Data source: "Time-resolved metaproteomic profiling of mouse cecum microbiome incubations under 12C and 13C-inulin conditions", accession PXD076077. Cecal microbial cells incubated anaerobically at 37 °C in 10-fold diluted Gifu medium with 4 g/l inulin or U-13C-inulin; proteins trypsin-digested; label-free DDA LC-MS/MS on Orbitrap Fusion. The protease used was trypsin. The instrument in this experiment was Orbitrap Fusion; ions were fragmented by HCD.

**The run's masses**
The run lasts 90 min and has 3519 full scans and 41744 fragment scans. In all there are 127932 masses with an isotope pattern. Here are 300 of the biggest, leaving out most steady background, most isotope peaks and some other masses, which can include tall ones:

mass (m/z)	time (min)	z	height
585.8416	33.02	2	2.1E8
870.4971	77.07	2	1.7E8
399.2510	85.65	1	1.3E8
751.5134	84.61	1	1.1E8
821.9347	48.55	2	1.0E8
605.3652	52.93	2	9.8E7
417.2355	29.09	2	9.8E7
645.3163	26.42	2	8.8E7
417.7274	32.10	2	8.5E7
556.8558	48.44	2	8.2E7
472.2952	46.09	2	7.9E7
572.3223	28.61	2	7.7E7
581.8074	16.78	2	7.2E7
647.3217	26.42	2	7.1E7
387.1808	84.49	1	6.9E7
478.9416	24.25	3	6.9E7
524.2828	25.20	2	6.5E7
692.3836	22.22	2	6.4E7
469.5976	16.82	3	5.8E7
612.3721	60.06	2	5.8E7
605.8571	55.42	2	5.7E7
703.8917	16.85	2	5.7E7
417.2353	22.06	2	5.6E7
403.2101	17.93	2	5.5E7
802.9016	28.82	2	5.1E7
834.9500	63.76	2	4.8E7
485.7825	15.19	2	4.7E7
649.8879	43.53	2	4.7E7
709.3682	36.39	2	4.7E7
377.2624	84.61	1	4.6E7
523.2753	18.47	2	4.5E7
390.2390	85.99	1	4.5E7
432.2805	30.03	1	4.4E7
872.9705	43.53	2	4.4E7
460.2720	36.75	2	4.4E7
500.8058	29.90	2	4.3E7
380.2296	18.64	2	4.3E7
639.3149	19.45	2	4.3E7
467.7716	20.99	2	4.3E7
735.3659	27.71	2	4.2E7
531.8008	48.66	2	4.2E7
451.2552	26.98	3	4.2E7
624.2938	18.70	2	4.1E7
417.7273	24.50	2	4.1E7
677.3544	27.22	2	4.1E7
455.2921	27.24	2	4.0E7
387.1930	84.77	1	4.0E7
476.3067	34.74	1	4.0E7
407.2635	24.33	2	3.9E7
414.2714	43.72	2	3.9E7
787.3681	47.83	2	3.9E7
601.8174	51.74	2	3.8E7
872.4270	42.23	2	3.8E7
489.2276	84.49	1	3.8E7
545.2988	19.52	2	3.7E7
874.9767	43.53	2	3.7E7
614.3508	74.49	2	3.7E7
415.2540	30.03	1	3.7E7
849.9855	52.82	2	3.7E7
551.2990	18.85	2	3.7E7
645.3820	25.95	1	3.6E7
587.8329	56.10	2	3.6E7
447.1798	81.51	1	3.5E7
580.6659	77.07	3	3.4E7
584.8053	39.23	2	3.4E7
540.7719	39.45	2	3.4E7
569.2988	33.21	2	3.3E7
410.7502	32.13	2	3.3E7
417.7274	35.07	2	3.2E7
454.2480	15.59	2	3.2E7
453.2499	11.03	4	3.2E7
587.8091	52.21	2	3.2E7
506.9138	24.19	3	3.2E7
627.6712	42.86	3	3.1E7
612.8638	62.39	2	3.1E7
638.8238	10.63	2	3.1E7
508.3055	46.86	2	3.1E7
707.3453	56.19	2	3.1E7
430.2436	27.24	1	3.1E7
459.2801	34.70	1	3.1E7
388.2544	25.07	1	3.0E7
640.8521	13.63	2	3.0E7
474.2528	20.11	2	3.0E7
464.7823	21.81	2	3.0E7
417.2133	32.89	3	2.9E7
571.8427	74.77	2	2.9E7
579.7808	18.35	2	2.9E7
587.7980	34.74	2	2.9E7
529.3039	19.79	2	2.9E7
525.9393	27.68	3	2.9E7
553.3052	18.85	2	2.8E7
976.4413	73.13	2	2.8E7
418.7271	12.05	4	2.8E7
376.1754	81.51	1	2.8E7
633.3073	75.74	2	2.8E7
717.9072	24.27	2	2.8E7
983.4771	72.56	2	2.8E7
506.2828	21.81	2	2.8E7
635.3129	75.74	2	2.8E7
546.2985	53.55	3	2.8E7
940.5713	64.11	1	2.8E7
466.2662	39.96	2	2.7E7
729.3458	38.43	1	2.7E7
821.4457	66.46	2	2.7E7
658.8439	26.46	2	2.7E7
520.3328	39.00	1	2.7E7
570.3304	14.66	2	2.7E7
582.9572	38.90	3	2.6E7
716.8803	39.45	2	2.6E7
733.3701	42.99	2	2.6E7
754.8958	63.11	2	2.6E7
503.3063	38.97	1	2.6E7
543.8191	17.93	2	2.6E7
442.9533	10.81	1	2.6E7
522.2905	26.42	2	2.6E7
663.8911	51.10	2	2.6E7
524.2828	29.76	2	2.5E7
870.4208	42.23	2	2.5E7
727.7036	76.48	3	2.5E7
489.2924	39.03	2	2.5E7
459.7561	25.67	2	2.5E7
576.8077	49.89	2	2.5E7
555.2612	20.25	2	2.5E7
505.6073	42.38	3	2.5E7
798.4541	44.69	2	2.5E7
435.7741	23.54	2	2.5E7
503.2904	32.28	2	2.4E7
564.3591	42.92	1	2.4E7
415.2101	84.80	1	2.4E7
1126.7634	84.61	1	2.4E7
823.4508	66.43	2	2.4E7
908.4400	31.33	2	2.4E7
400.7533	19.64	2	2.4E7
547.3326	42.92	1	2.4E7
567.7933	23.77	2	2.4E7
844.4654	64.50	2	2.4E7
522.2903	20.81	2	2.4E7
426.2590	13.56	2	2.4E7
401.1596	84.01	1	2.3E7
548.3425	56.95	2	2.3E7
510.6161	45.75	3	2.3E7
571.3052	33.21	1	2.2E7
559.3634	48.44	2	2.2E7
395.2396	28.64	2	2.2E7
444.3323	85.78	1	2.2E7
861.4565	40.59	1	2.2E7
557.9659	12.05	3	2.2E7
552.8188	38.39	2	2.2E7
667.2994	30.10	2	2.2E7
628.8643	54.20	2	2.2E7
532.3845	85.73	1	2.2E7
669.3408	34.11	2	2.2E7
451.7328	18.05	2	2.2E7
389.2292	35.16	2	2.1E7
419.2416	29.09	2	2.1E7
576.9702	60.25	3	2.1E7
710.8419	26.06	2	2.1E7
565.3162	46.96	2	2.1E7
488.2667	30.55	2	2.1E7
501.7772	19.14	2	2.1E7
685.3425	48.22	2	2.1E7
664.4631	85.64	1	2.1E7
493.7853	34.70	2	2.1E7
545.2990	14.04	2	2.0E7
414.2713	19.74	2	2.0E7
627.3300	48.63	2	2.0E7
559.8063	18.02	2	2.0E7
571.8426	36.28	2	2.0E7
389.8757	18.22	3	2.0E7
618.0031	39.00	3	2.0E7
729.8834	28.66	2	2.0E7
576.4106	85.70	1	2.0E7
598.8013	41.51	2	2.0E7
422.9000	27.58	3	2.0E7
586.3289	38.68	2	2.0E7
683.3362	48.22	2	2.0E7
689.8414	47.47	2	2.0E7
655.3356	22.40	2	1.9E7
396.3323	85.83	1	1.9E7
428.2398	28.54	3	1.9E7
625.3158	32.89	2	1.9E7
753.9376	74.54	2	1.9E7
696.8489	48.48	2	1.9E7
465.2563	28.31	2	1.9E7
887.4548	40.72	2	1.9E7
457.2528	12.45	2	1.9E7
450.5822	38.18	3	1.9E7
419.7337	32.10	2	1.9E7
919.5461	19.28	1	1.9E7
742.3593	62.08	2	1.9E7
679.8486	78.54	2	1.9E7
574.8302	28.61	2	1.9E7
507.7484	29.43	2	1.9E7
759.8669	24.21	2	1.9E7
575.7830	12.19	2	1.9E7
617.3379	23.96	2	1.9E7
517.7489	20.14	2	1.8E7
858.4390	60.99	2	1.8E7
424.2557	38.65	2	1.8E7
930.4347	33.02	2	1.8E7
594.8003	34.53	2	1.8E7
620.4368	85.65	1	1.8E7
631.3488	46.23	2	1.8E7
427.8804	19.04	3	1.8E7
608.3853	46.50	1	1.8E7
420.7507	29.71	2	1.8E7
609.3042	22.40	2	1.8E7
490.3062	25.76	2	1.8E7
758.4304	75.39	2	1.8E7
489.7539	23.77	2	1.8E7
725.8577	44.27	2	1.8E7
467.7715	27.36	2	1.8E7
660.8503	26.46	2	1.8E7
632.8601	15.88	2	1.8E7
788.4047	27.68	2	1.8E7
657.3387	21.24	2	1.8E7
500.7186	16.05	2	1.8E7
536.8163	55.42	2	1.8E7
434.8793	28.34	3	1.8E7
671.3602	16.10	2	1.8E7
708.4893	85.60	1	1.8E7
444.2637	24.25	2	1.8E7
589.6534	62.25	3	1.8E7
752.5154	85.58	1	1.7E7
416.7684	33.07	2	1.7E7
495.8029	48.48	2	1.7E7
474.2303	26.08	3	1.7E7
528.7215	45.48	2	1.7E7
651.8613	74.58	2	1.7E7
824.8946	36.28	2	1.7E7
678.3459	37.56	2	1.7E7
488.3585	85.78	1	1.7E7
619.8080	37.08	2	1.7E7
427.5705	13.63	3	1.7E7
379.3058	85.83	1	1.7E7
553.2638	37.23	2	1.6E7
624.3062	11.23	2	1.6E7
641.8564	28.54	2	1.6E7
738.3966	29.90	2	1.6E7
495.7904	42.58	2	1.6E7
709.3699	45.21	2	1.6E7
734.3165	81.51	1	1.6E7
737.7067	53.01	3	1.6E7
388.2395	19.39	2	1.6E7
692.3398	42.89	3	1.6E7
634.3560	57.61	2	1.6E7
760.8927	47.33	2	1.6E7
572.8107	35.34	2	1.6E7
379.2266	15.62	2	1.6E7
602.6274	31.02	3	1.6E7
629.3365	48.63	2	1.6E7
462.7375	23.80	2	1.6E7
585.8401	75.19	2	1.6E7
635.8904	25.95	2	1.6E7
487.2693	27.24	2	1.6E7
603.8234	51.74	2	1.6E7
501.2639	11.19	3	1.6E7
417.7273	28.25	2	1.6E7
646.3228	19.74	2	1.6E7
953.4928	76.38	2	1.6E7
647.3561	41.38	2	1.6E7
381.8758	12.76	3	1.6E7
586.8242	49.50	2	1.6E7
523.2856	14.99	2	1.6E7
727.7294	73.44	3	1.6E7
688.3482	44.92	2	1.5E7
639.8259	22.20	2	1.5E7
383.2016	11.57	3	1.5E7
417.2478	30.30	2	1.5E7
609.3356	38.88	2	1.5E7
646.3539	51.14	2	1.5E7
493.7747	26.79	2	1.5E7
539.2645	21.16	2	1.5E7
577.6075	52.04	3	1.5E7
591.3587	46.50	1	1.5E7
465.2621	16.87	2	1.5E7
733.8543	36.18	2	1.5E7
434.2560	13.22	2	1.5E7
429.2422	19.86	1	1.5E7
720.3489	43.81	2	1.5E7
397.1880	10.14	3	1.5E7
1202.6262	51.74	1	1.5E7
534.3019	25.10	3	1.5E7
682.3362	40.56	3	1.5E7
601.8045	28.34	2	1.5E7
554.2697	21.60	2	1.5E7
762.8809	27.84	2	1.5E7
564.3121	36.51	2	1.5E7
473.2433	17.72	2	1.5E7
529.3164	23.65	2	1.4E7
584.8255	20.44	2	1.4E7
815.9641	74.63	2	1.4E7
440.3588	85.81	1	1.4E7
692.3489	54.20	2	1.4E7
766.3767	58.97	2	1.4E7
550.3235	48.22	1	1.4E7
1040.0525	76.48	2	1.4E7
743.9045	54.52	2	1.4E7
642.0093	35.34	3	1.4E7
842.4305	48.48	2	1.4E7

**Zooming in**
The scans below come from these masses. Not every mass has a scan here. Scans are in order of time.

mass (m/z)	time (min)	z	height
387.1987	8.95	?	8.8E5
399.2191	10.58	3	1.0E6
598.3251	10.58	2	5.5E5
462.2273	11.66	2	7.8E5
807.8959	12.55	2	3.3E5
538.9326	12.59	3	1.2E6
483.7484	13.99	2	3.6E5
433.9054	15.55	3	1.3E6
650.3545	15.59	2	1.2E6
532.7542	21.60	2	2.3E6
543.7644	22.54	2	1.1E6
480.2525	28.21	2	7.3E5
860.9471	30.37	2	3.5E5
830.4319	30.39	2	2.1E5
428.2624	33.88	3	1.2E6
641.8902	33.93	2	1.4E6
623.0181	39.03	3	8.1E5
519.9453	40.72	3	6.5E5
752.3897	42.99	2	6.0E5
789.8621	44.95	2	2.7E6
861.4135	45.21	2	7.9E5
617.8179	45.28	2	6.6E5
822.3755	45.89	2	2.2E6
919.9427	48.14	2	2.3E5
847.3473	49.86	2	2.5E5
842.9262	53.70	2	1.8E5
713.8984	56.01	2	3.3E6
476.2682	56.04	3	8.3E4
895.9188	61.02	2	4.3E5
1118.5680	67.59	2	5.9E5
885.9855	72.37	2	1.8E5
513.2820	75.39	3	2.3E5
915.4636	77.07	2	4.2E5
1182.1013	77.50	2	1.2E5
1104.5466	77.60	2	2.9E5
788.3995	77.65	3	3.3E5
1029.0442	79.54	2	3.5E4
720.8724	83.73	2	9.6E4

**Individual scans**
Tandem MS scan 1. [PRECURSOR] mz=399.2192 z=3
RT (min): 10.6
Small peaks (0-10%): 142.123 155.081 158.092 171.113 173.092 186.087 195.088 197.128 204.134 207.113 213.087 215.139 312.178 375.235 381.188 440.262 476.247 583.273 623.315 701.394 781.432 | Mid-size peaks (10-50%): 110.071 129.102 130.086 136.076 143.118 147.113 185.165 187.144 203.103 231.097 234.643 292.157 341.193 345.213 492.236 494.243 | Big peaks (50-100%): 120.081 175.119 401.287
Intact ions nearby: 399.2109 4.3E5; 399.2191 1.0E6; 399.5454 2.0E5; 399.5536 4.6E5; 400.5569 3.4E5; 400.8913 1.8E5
Candidate peptides:
1. LTEAGANVVHGK	very strong
Annotation:
110.071,imm(H)
129.102,y1-H2O
130.086,y1-NH3
147.113,y1
187.144,a2
197.128,b2-H2O
204.134,y2
215.139,b2
341.193,y3
440.262,y4
781.432,y8

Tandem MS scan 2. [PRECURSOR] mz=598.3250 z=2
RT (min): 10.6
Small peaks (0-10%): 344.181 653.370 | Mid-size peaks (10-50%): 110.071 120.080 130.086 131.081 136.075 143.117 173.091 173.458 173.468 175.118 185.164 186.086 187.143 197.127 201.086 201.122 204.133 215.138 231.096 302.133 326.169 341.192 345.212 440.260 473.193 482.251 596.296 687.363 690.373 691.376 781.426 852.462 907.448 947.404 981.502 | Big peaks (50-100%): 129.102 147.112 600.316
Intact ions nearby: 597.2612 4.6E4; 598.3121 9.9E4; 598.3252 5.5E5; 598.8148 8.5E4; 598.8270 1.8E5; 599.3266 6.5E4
The same neutral mass as scan 1, in a different charge state and at about the same time. Shared peaks include scan 1's b2, y1, y2, y3, y4 and y8.
Candidate peptides:
1. LTEAGANVVHGK	very strong
Annotation:
110.071,imm(H)
129.102,y1-H2O
130.086,y1-NH3
147.112,y1
173.091,int. EA-CO
186.086,int. AN
187.143,a2
197.127,b2-H2O
201.086,int. EA
204.133,y2
215.138,b2
231.096,int. TE
302.133,int. TEA
326.169,b3-H2O
341.192,y3
344.181,b3
440.260,y4
482.251,y10-H2O^2+
653.370,y6
781.426,y8
852.462,y9
981.502,y10

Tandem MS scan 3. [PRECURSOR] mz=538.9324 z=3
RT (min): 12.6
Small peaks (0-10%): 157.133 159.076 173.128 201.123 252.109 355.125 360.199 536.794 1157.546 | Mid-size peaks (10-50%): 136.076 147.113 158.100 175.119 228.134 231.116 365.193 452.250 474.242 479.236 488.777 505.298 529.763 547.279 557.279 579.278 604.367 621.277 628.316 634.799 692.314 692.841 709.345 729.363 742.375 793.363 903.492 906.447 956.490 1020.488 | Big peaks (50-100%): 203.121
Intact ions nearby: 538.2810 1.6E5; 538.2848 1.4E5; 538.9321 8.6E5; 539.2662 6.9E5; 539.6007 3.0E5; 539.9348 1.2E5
Candidate peptides:
1. MVVQHNLTAM(ox)NANR	very strong
Annotation:
175.119,y1
203.121,a2
228.134,int. VQ
231.116,b2
252.109,int. HN
360.199,y3
365.193,int. VQH
474.242,y4
479.236,int. VQHN
547.279,y10-CH4SO^2+
557.279,y5-CH4SO
579.278,y10^2+
621.277,y5
628.316,y6-CH4SO
634.799,y11-NH3^2+
692.314,y6
692.841,y12^2+
709.345,b6
729.363,y7-CH4SO
742.375,y13^2+
793.363,y7
906.447,y8
956.490,y9-CH4SO
1020.488,y9
1157.546,y10

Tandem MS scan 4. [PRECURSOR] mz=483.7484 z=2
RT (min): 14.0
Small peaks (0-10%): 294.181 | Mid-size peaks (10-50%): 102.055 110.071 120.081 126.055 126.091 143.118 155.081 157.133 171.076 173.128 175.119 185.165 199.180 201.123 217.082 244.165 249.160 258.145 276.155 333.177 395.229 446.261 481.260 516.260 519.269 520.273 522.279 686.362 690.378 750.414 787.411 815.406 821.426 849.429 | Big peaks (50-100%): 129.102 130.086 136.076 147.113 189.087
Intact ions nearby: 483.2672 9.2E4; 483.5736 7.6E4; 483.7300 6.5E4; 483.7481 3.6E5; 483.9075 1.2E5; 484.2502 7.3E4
Candidate peptides:
1. SEGAQVTFK	strong
Annotation:
102.055,imm(E)
120.081,imm(F)
129.102,y1-H2O
130.086,y1-NH3
147.113,y1
189.087,a2
217.082,b2
294.181,y2
395.229,y3
750.414,y7

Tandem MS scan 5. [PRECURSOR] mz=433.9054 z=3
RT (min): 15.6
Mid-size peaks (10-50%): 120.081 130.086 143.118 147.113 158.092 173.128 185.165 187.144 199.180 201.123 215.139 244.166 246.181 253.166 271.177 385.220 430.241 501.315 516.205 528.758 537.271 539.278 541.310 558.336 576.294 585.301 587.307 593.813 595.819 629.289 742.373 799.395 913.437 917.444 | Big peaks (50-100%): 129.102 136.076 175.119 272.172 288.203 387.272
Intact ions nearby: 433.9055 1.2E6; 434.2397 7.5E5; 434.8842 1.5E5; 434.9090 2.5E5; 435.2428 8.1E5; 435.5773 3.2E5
Candidate peptides:
1. IIRDEDGNVLR	very strong
Annotation:
158.092,y1-NH3
175.119,y1
199.180,a2
271.177,y2-NH3
288.203,y2
385.220,int. IRD
387.272,y3
501.315,y4
516.205,int. RDED
528.758,y9-NH3^2+
537.271,y9^2+
541.310,y5-NH3
558.336,y5
585.301,y10-NH3^2+
593.813,y10^2+
742.373,b6
799.395,b7
913.437,b8

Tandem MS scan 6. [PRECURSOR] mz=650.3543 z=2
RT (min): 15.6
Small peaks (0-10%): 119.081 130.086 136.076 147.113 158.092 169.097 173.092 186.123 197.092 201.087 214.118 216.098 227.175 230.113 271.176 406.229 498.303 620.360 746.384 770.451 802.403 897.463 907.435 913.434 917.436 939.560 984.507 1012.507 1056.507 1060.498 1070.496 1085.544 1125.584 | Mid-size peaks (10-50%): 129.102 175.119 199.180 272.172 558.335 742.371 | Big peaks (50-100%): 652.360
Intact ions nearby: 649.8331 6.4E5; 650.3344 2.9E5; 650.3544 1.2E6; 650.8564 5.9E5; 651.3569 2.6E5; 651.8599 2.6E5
Same neutral mass as scan 5, in a different charge state and at about the same time. The peaks in common include that scan's b6, b8, y1 and y5.
Candidate peptides:
1. IIRDEDGNVLR	very strong
Annotation:
158.092,y1-NH3
175.119,y1
199.180,a2
227.175,b2
271.176,y2-NH3
498.303,b4
558.335,y5
742.371,b6
802.403,y7
913.434,b8
917.436,y8
984.507,a9
1012.507,b9
1056.507,y9-NH3
1125.584,b10

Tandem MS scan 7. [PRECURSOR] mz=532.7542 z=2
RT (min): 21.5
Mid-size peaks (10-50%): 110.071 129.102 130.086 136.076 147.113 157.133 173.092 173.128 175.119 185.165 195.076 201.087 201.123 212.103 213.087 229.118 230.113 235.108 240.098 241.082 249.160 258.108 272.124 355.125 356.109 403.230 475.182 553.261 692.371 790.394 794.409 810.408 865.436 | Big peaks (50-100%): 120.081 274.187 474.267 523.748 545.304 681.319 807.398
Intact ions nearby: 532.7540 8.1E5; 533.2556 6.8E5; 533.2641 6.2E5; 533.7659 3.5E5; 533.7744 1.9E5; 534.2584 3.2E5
Candidate peptides:
1. QEDFAAEVR	very strong
Annotation:
120.081,imm(F)
173.092,int. AE-CO
175.119,y1
201.087,int. AE
201.123,int. EV-CO
229.118,int. EV
230.113,a2
240.098,b2-H2O
241.082,b2-NH3
258.108,b2
272.124,int. AAE
274.187,y2
355.125,b3-H2O
356.109,b3-NH3
403.230,y3
474.267,y4
523.748,precursor-H2O^2+
545.304,y5
692.371,y6
807.398,y7

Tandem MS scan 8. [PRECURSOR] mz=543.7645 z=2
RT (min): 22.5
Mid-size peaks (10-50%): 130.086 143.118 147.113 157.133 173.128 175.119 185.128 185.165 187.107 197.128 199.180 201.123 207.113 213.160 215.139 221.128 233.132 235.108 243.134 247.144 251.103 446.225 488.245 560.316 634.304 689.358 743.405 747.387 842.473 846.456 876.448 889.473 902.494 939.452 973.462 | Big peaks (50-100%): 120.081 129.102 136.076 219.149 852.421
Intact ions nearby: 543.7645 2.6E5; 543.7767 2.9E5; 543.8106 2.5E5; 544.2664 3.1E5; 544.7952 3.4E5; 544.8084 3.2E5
Candidate peptides:
1. FSYESGQIR	very strong
Annotation:
120.081,imm(F)
136.076,imm(Y)
175.119,y1
207.113,a2
235.108,b2
560.316,y5
689.358,y6
852.421,y7
939.452,y8

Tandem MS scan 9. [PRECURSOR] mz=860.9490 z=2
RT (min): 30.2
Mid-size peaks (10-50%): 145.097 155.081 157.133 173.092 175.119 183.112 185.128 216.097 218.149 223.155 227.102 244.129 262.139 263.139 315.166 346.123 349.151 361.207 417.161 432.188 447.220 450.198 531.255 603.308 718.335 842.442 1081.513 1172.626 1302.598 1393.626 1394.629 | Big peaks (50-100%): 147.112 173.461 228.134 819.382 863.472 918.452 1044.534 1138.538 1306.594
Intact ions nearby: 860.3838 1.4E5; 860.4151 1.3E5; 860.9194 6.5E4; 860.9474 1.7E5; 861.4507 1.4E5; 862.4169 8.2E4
Candidate peptides:
1. YGQTVKPFNPEVVDK	very strong
Annotation:
147.112,y1
244.129,y2-H2O
262.139,y2
349.151,b3
361.207,y3
432.188,b4-H2O
450.198,b4
531.255,b5-H2O
1044.534,y9
1172.626,y10

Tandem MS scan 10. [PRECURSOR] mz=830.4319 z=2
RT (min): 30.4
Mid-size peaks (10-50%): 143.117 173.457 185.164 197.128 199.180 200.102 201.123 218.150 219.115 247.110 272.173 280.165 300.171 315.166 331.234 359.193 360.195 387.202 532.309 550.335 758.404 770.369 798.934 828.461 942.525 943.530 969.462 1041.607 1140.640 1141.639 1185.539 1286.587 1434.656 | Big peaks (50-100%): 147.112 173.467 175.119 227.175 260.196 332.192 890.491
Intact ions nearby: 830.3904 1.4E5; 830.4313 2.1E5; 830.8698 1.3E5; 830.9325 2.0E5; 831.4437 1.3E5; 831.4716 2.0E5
Candidate peptides:
1. M(ox)VLC(cam)HLGSGASVTAIK	weak
2. M(ox)VIC(cam)HLGSGASVTAIK	very weak
Leucine and isoleucine cannot be told apart here.
Annotation, assuming the first:
147.112,y1
219.115,a2
247.110,b2
260.196,y2
315.166,int. LGSG
331.234,y3
359.193,int. ASVT
360.195,b3
770.369,b6
890.491,y10
1140.640,y12
1141.639,y12 iso1

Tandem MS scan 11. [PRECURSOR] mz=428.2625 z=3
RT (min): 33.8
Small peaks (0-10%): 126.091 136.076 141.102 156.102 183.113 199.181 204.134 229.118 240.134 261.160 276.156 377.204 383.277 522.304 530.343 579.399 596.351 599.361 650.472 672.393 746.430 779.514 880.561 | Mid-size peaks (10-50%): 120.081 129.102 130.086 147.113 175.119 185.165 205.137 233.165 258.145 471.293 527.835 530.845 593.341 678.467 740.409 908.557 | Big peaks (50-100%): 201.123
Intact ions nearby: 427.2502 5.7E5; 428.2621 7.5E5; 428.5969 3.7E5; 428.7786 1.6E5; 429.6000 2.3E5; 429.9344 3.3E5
Candidate peptides:
1. DIILRPVVTEK	very strong
Annotation:
129.102,y1-H2O
130.086,y1-NH3
147.113,y1
201.123,a2
229.118,b2
258.145,y2-H2O
276.156,y2
377.204,y3
383.277,int. ILR
471.293,y8^2+
527.835,y9^2+
672.393,y6

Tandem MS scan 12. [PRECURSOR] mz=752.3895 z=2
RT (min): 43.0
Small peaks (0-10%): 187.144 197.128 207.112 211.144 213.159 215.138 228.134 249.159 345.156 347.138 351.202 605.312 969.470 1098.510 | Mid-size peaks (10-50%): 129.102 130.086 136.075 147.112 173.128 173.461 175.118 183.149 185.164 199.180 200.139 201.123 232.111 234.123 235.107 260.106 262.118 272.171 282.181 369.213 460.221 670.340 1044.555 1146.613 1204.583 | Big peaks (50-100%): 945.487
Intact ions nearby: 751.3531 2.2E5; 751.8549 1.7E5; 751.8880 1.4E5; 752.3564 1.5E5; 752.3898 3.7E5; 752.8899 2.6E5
Candidate peptides:
1. ISVC(cam)VPSGVTEVEK	strong
Annotation:
129.102,y1-H2O
130.086,y1-NH3
147.112,y1
173.128,a2
201.123,b2
282.181,b3-H2O
347.138,int. SVC(cam)
460.221,b4
605.312,y5
945.487,y9
1044.555,y10
1204.583,y11

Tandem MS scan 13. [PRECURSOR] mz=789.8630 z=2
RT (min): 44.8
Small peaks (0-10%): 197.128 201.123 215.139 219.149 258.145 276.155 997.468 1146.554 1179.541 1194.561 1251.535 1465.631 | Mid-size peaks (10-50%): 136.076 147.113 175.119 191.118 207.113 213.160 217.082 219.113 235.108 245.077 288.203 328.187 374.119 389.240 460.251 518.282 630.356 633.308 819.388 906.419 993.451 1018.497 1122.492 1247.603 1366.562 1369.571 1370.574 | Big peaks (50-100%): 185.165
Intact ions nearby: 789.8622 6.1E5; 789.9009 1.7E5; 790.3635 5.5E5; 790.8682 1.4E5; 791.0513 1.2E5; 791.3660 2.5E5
Candidate peptides:
1. IVDEESSWDELEK	very strong
Annotation:
147.113,y1
185.165,a2
213.160,b2
217.082,int. ES
245.077,int. DE
258.145,y2-H2O
276.155,y2
328.187,b3
374.119,int. DEE
389.240,y3
518.282,y4
633.308,y5
819.388,y6
906.419,y7
993.451,y8
1122.492,y9
1251.535,y10
1366.562,y11
1465.631,y12

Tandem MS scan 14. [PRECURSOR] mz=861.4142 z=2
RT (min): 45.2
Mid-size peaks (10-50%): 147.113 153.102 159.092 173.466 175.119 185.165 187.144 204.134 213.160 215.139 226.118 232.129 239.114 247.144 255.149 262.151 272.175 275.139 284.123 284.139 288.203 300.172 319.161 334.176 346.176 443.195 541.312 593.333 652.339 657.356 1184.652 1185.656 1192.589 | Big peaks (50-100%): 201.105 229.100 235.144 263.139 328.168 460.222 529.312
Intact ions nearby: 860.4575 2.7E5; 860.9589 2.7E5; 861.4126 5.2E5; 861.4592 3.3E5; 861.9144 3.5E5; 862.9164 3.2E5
Candidate peptides:
1. IVSAGSC(cam)TTNSLAPMVN	weak
Annotation:
185.165,a2
213.160,b2
232.129,y2
443.195,y4-NH3
460.222,y4

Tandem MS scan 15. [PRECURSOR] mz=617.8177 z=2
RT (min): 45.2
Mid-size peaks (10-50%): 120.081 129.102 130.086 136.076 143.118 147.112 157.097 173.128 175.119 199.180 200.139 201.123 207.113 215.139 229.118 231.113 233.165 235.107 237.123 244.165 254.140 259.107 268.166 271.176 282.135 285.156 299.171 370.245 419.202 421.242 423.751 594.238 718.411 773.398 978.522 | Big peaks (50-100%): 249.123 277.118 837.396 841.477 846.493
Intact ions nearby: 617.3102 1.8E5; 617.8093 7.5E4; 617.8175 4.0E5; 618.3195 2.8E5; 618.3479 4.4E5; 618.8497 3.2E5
Candidate peptides:
1. VGAGLPYWM(ox)PK	very strong
Annotation:
129.102,a2
130.086,y1-NH3
136.076,imm(Y)
147.112,y1
157.097,b2
200.139,a3
244.165,y2
268.166,int. GLP
285.156,b4
299.171,int. GAGL
419.202,y6^2+
594.238,int. PYWM(ox)
773.398,y6-CH4SO
837.396,y6

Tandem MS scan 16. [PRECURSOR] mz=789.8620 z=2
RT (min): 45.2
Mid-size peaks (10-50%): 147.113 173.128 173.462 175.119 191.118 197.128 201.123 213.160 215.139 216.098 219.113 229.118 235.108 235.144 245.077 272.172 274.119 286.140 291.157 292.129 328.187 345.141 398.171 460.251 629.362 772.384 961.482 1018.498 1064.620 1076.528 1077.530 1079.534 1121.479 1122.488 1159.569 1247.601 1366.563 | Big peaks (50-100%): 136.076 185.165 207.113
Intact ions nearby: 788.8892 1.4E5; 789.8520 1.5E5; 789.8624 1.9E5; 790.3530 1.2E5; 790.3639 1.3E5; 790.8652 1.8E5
Same precursor as scan 13 and at about the same time. The peaks in common include scan 13's b2, b3, y1, y9 and y11.
Candidate peptides:
1. IVDEESSWDELEK	strong
Annotation:
147.113,y1
185.165,a2
213.160,b2
328.187,b3
1122.488,y9
1366.563,y11

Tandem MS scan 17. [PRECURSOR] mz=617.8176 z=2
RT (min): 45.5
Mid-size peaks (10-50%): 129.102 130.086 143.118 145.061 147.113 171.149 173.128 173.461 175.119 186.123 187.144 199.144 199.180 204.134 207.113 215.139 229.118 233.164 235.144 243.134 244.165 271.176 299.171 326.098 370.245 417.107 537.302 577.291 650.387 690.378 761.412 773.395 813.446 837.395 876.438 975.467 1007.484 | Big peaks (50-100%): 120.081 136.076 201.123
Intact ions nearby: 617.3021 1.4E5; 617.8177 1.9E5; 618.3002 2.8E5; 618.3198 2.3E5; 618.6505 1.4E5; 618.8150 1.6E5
Same precursor as scan 15 and at about the same time. The peaks in common include scan 15's y1, y2 and y6.
Candidate peptides:
1. VGAGLPYWM(ox)PK	very strong
Annotation:
129.102,a2
130.086,y1-NH3
136.076,imm(Y)
147.113,y1
244.165,y2
299.171,int. GAGL
773.395,y6-CH4SO
837.395,y6

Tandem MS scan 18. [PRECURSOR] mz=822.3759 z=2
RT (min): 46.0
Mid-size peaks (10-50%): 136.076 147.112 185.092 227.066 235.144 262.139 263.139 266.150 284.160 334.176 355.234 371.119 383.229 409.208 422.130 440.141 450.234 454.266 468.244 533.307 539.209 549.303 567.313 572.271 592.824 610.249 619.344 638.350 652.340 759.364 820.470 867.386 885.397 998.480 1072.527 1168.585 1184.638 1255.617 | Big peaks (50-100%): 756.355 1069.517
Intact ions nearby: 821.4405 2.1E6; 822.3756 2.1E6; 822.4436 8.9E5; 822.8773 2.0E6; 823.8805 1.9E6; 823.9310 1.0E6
Candidate peptides:
1. EDGSSVALEPSYFDK	very strong
Annotation:
136.076,imm(Y)
147.112,y1
185.092,int. PS
227.066,b2-H2O
262.139,y2
371.119,b4-H2O
409.208,y3
572.271,y4
610.249,int. PSYFD
756.355,y6
867.386,y7-H2O
885.397,y7
998.480,y8
1069.517,y9
1168.585,y10
1255.617,y11

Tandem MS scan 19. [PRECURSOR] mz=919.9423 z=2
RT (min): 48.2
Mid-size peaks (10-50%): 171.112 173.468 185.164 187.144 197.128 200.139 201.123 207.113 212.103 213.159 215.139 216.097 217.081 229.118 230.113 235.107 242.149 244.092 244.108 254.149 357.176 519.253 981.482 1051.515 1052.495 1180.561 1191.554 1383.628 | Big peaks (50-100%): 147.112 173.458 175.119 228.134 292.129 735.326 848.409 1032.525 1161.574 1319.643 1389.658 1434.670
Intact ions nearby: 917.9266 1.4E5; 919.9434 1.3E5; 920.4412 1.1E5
Candidate peptides:
1. YAGLDGTEIAISESQER	weak
2. YAGLDGTELAISESQER	weak
Leucine and isoleucine cannot be told apart here.
Annotation, assuming the first:
171.112,int. GL
175.119,y1
201.123,int. IS
207.113,a2
216.097,int. SQ
217.081,int. SE
229.118,int. LD
235.107,b2
242.149,int. AGL
292.129,b3
357.176,int. AGLD
519.253,y4
735.326,y6
848.409,y7
1032.525,y9
1161.574,y10
1319.643,y12
1389.658,b14-H2O
1434.670,y13

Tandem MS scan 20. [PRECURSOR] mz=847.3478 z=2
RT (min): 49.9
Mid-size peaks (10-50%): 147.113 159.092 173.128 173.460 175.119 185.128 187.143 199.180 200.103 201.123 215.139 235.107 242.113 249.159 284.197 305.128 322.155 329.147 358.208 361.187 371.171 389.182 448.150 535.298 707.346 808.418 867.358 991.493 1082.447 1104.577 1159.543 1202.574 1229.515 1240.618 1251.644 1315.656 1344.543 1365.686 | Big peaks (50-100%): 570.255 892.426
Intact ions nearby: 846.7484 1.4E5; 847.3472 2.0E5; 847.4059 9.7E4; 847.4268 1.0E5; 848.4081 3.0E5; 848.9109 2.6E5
Candidate peptides:
1. WYDFSQDDSNNFR	strong
Annotation:
159.092,imm(W)
175.119,y1
322.155,a2
867.358,y7
1082.447,y9
1229.515,y10
1344.543,y11

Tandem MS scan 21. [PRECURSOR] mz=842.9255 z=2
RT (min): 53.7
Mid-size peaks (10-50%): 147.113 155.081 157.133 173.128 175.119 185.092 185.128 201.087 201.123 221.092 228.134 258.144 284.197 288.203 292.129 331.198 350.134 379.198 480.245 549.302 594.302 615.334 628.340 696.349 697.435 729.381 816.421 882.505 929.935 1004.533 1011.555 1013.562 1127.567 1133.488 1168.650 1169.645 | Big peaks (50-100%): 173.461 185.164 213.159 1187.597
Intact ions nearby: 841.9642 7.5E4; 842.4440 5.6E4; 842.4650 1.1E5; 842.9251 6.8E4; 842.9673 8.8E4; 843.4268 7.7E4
Candidate peptides:
1. (pyro)-QIATTPSGHIYGMLGR	weak
Annotation:
175.119,y1
379.198,b4-H2O
480.245,b5-H2O
594.302,y11^2+
696.349,y6
1187.597,y11

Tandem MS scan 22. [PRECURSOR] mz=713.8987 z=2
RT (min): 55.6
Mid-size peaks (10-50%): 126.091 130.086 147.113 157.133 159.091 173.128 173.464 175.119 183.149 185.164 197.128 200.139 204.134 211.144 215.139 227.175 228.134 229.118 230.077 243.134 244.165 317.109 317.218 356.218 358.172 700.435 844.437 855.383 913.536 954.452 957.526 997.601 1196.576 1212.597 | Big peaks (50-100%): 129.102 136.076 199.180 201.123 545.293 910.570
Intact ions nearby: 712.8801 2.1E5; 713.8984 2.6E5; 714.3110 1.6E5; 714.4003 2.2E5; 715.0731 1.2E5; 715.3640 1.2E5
Candidate peptides:
1. ISNDSPIAQALLGK	very strong
Annotation:
129.102,y1-H2O
130.086,y1-NH3
147.113,y1
173.128,a2
201.123,b2
204.134,y2
317.109,int. SND
317.218,y3
700.435,y7
910.570,y9
997.601,y10

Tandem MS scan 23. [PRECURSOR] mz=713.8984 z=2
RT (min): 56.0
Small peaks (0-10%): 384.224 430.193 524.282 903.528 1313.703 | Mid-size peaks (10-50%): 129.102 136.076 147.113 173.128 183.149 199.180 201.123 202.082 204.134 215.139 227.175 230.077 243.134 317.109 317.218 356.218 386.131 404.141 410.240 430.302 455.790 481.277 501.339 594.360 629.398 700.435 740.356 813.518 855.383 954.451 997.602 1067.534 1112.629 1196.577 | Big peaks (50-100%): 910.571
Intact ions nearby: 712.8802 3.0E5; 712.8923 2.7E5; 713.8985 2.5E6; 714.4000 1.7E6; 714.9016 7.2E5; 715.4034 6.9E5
Same precursor as scan 22 and at about the same time. Recurring here: scan 22's b2, y1, y2, y3, y7, y9 and y10.
Candidate peptides:
1. ISNDSPIAQALLGK	very strong
Annotation:
129.102,y1-H2O
147.113,y1
173.128,a2
199.180,int. LL-CO
201.123,b2
202.082,int. SN
204.134,y2
227.175,int. LL
230.077,int. ND
317.109,int. SND
317.218,y3
384.224,int. IAQA
404.141,int. SNDS
410.240,int. PIAQ
430.193,b4
430.302,y4
455.790,y9^2+
481.277,int. PIAQA
501.339,y5
594.360,int. PIAQAL
629.398,y6
700.435,y7
813.518,y8
910.571,y9
997.602,y10
1112.629,y11
1313.703,y13

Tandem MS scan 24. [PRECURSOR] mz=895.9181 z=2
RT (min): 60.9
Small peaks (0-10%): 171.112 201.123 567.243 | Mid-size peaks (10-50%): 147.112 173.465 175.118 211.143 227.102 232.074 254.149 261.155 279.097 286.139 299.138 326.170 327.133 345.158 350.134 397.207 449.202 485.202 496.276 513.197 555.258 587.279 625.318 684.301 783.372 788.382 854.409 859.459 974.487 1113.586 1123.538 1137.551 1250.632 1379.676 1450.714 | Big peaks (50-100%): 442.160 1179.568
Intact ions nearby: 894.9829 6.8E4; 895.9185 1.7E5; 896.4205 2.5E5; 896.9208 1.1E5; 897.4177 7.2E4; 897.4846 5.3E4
Candidate peptides:
1. YYDAVPEVAVEYMNK	very strong
Annotation:
147.112,y1
171.112,int. AV
227.102,int. PE
261.155,y2
279.097,int. YD
286.139,int. DAV
299.138,a2
326.170,int. VPE
327.133,b2
350.134,int. YDA
397.207,int. AVPE
442.160,b3
449.202,int. YDAV
485.202,a4
496.276,int. PEVAV
513.197,b4
555.258,y4
625.318,int. PEVAVE
684.301,y5
783.372,y6
854.409,y7
1179.568,y10

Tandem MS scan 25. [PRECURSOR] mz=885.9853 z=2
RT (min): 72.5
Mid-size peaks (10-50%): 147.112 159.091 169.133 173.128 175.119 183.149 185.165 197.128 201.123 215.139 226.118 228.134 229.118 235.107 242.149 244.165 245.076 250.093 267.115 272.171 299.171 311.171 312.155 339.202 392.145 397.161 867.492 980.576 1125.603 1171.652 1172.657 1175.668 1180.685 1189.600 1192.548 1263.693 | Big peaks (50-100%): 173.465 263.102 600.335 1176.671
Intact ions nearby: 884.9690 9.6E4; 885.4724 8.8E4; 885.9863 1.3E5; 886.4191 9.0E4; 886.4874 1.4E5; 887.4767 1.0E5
Candidate peptides:
1. ESGLGTFVLGPIPIQDK	strong
Annotation:
147.112,y1
600.335,y5
867.492,y8
980.576,y9

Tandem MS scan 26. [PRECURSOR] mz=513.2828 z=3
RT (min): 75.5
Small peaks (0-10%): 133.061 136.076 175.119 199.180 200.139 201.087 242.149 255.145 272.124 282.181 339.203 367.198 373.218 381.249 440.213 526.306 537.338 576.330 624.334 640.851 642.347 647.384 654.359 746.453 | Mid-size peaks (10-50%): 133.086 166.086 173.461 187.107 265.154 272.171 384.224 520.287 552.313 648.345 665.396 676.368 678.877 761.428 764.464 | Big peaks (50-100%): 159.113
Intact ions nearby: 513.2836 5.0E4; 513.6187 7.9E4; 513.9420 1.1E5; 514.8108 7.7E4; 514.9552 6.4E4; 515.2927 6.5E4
Candidate peptides: no reliable match

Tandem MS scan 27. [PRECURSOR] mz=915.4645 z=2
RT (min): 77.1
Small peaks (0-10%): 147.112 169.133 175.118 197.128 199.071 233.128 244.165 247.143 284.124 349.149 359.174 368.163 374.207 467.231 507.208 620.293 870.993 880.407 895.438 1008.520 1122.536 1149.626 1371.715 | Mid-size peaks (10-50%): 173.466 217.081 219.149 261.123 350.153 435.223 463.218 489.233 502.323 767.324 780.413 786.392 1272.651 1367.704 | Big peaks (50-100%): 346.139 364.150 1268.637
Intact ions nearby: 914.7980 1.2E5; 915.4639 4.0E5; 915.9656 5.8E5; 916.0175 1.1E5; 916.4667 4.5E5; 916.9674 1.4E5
Candidate peptides:
1. DTFVVPYIDYDLLEK	very strong
Annotation:
147.112,y1
169.133,int. VP-CO
197.128,int. VP
199.071,b2-H2O
217.081,b2
219.149,int. FV-CO
233.128,int. PY-CO
247.143,int. FV
261.123,int. PY
346.139,b3-H2O
364.150,b3
374.207,int. PYI
435.223,a4
463.218,b4
489.233,int. PYID
502.323,y4
507.208,int. IDYD
767.324,int. PYIDYD
780.413,y6
895.438,y7
1008.520,y8
1268.637,y10
1367.704,y11

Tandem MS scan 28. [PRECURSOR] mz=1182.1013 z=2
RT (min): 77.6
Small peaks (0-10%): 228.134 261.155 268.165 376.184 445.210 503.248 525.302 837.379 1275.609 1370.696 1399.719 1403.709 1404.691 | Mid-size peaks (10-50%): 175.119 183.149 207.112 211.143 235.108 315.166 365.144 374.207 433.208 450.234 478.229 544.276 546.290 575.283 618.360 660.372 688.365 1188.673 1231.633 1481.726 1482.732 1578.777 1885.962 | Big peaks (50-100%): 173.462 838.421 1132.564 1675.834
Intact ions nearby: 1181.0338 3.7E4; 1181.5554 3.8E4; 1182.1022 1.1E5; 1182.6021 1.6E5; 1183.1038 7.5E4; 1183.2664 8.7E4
Candidate peptides:
1. YSGGLPLPPSYVPVVMSELSDR	strong
Annotation:
175.119,y1
183.149,int. LP-CO
211.143,int. LP
228.134,int. GGL
268.165,int. GLP
315.166,int. SGGL
365.144,b4
445.210,int. PPSY
450.234,a5
478.229,b5
544.276,int. PPSYV
575.283,b6
660.372,a7
688.365,b7
837.379,y7
838.421,y15^2+
1132.564,b11
1231.633,b12
1481.726,y13
1482.732,y13 iso1
1578.777,y14
1675.834,y15
1885.962,y17

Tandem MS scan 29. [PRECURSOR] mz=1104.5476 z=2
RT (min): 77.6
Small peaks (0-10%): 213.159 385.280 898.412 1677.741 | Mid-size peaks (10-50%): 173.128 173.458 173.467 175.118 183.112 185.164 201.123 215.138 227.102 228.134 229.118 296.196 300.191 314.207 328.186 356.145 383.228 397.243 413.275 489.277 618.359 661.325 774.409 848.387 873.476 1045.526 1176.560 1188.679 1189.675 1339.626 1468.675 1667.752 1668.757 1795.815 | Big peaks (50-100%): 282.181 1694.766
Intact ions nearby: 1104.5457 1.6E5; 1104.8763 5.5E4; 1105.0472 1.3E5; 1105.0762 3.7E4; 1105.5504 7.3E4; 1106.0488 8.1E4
Candidate peptides:
1. VTVITPEEYMGDVIGDLNSR	very strong
Annotation:
173.128,a2
175.118,y1
183.112,b2-H2O
185.164,int. VI-CO
201.123,b2
213.159,int. VI
215.138,int. IT
227.102,int. PE
228.134,int. LN
229.118,int. DL
282.181,b3-H2O
296.196,int. TVI-H2O
300.191,b3
314.207,int. TVI
328.186,int. DVI
356.145,int. PEE
385.280,a4
413.275,b4
489.277,y4
661.325,y6
774.409,y7
873.476,y8
898.412,y16^2+
1045.526,y10
1176.560,y11
1339.626,y12
1468.675,y13
1677.741,y15-NH3
1694.766,y15
1795.815,y16

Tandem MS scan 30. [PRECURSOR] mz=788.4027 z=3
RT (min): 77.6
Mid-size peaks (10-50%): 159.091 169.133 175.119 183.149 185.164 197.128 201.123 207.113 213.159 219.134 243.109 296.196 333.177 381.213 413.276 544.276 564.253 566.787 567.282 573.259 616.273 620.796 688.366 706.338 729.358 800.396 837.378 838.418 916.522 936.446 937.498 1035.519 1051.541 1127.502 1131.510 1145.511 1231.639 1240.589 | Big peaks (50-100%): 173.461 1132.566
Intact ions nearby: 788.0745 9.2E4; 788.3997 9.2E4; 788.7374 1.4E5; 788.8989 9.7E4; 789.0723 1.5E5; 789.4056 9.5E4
The same neutral mass as scan 28, at another charge and at about the same time. Recurring here: that scan's b7, b11, b12, y1, y7 and y15^2+.
Candidate peptides:
1. YSGGLPLPPSYVPVVMSELSDR	strong
Annotation:
175.119,y1
296.196,int. VPV
544.276,int. PPSYV
566.787,y10^2+
688.366,b7
706.338,y6
837.378,y7
838.418,y15^2+
936.446,y8
1035.519,y9
1132.566,b11
1231.639,b12

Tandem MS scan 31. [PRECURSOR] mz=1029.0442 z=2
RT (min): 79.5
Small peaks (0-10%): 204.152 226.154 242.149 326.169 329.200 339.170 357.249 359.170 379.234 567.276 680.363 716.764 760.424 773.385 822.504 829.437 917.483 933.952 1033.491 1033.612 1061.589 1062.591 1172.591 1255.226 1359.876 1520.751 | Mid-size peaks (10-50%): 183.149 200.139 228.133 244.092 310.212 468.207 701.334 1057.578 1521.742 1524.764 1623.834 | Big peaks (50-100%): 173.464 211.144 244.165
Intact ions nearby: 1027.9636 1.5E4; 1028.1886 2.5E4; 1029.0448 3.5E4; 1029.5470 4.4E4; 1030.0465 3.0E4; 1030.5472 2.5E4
Candidate peptides:
1. NIPLVSFNDPMLMLDIPK	strong
Annotation:
200.139,a2
226.154,y2-H2O
228.133,b2
244.165,y2
310.212,int. PLV
326.169,int. DIP
357.249,y3
701.334,int. PMLMLD
1057.578,y9
1172.591,y10
1520.751,y13

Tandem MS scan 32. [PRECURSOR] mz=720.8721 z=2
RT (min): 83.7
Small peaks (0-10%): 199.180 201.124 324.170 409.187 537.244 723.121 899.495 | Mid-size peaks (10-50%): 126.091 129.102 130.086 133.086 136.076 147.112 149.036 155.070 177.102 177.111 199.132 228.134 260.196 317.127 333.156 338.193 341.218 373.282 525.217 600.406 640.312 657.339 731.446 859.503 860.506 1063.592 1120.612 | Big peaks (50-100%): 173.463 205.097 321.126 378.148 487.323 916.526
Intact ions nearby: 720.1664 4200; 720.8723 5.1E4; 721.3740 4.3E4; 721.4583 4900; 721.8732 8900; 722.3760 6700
Candidate peptides:
1. (ac)-MFGFGQMINILK	very strong
Annotation:
129.102,y1-H2O
130.086,y1-NH3
147.112,y1
177.102,int. FG-CO
205.097,int. FG
228.134,int. IN
260.196,y2
317.127,int. GQM
321.126,b2
333.156,int. FGQ
341.218,int. INI
373.282,y3
378.148,b3
409.187,int. FGFG
487.323,y4
525.217,b4
600.406,y5
731.446,y6
859.503,y7
899.495,y8-NH3
916.526,y8
1063.592,y9
1120.612,y10

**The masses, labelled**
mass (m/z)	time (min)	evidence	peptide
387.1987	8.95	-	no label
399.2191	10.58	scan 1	LTEAGANVVHGK
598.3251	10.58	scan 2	LTEAGANVVHGK
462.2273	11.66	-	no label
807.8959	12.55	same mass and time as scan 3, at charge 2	MVVQHNLTAM(ox)NANR
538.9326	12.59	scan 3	MVVQHNLTAM(ox)NANR
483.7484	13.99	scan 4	SEGAQVTFK
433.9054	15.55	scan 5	IIRDEDGNVLR
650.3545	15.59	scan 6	IIRDEDGNVLR
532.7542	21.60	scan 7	QEDFAAEVR
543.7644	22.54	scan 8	FSYESGQIR
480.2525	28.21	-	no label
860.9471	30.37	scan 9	YGQTVKPFNPEVVDK
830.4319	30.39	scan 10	M(ox)VLC(cam)HLGSGASVTAIK (I or L uncertain)
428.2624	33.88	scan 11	DIILRPVVTEK
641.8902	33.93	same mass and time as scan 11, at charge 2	DIILRPVVTEK
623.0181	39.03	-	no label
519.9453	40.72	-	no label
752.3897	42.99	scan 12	ISVC(cam)VPSGVTEVEK
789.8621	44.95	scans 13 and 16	IVDEESSWDELEK
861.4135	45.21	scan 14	IVSAGSC(cam)TTNSLAPMVN (uncertain)
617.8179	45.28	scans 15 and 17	VGAGLPYWM(ox)PK
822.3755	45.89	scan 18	EDGSSVALEPSYFDK
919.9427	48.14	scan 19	YAGLDGTEIAISESQER (I or L uncertain)
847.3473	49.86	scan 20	WYDFSQDDSNNFR
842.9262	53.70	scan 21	(pyro)-QIATTPSGHIYGMLGR (uncertain)
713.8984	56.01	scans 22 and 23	ISNDSPIAQALLGK
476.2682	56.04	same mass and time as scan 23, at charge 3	ISNDSPIAQALLGK
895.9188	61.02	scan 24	YYDAVPEVAVEYMNK
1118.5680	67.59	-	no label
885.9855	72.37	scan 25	ESGLGTFVLGPIPIQDK
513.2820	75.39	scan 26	no label
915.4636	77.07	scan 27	DTFVVPYIDYDLLEK
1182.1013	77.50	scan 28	YSGGLPLPPSYVPVVMSELSDR
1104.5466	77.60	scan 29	VTVITPEEYMGDVIGDLNSR
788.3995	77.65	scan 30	YSGGLPLPPSYVPVVMSELSDR
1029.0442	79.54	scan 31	NIPLVSFNDPMLMLDIPK
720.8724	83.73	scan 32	(ac)-MFGFGQMINILK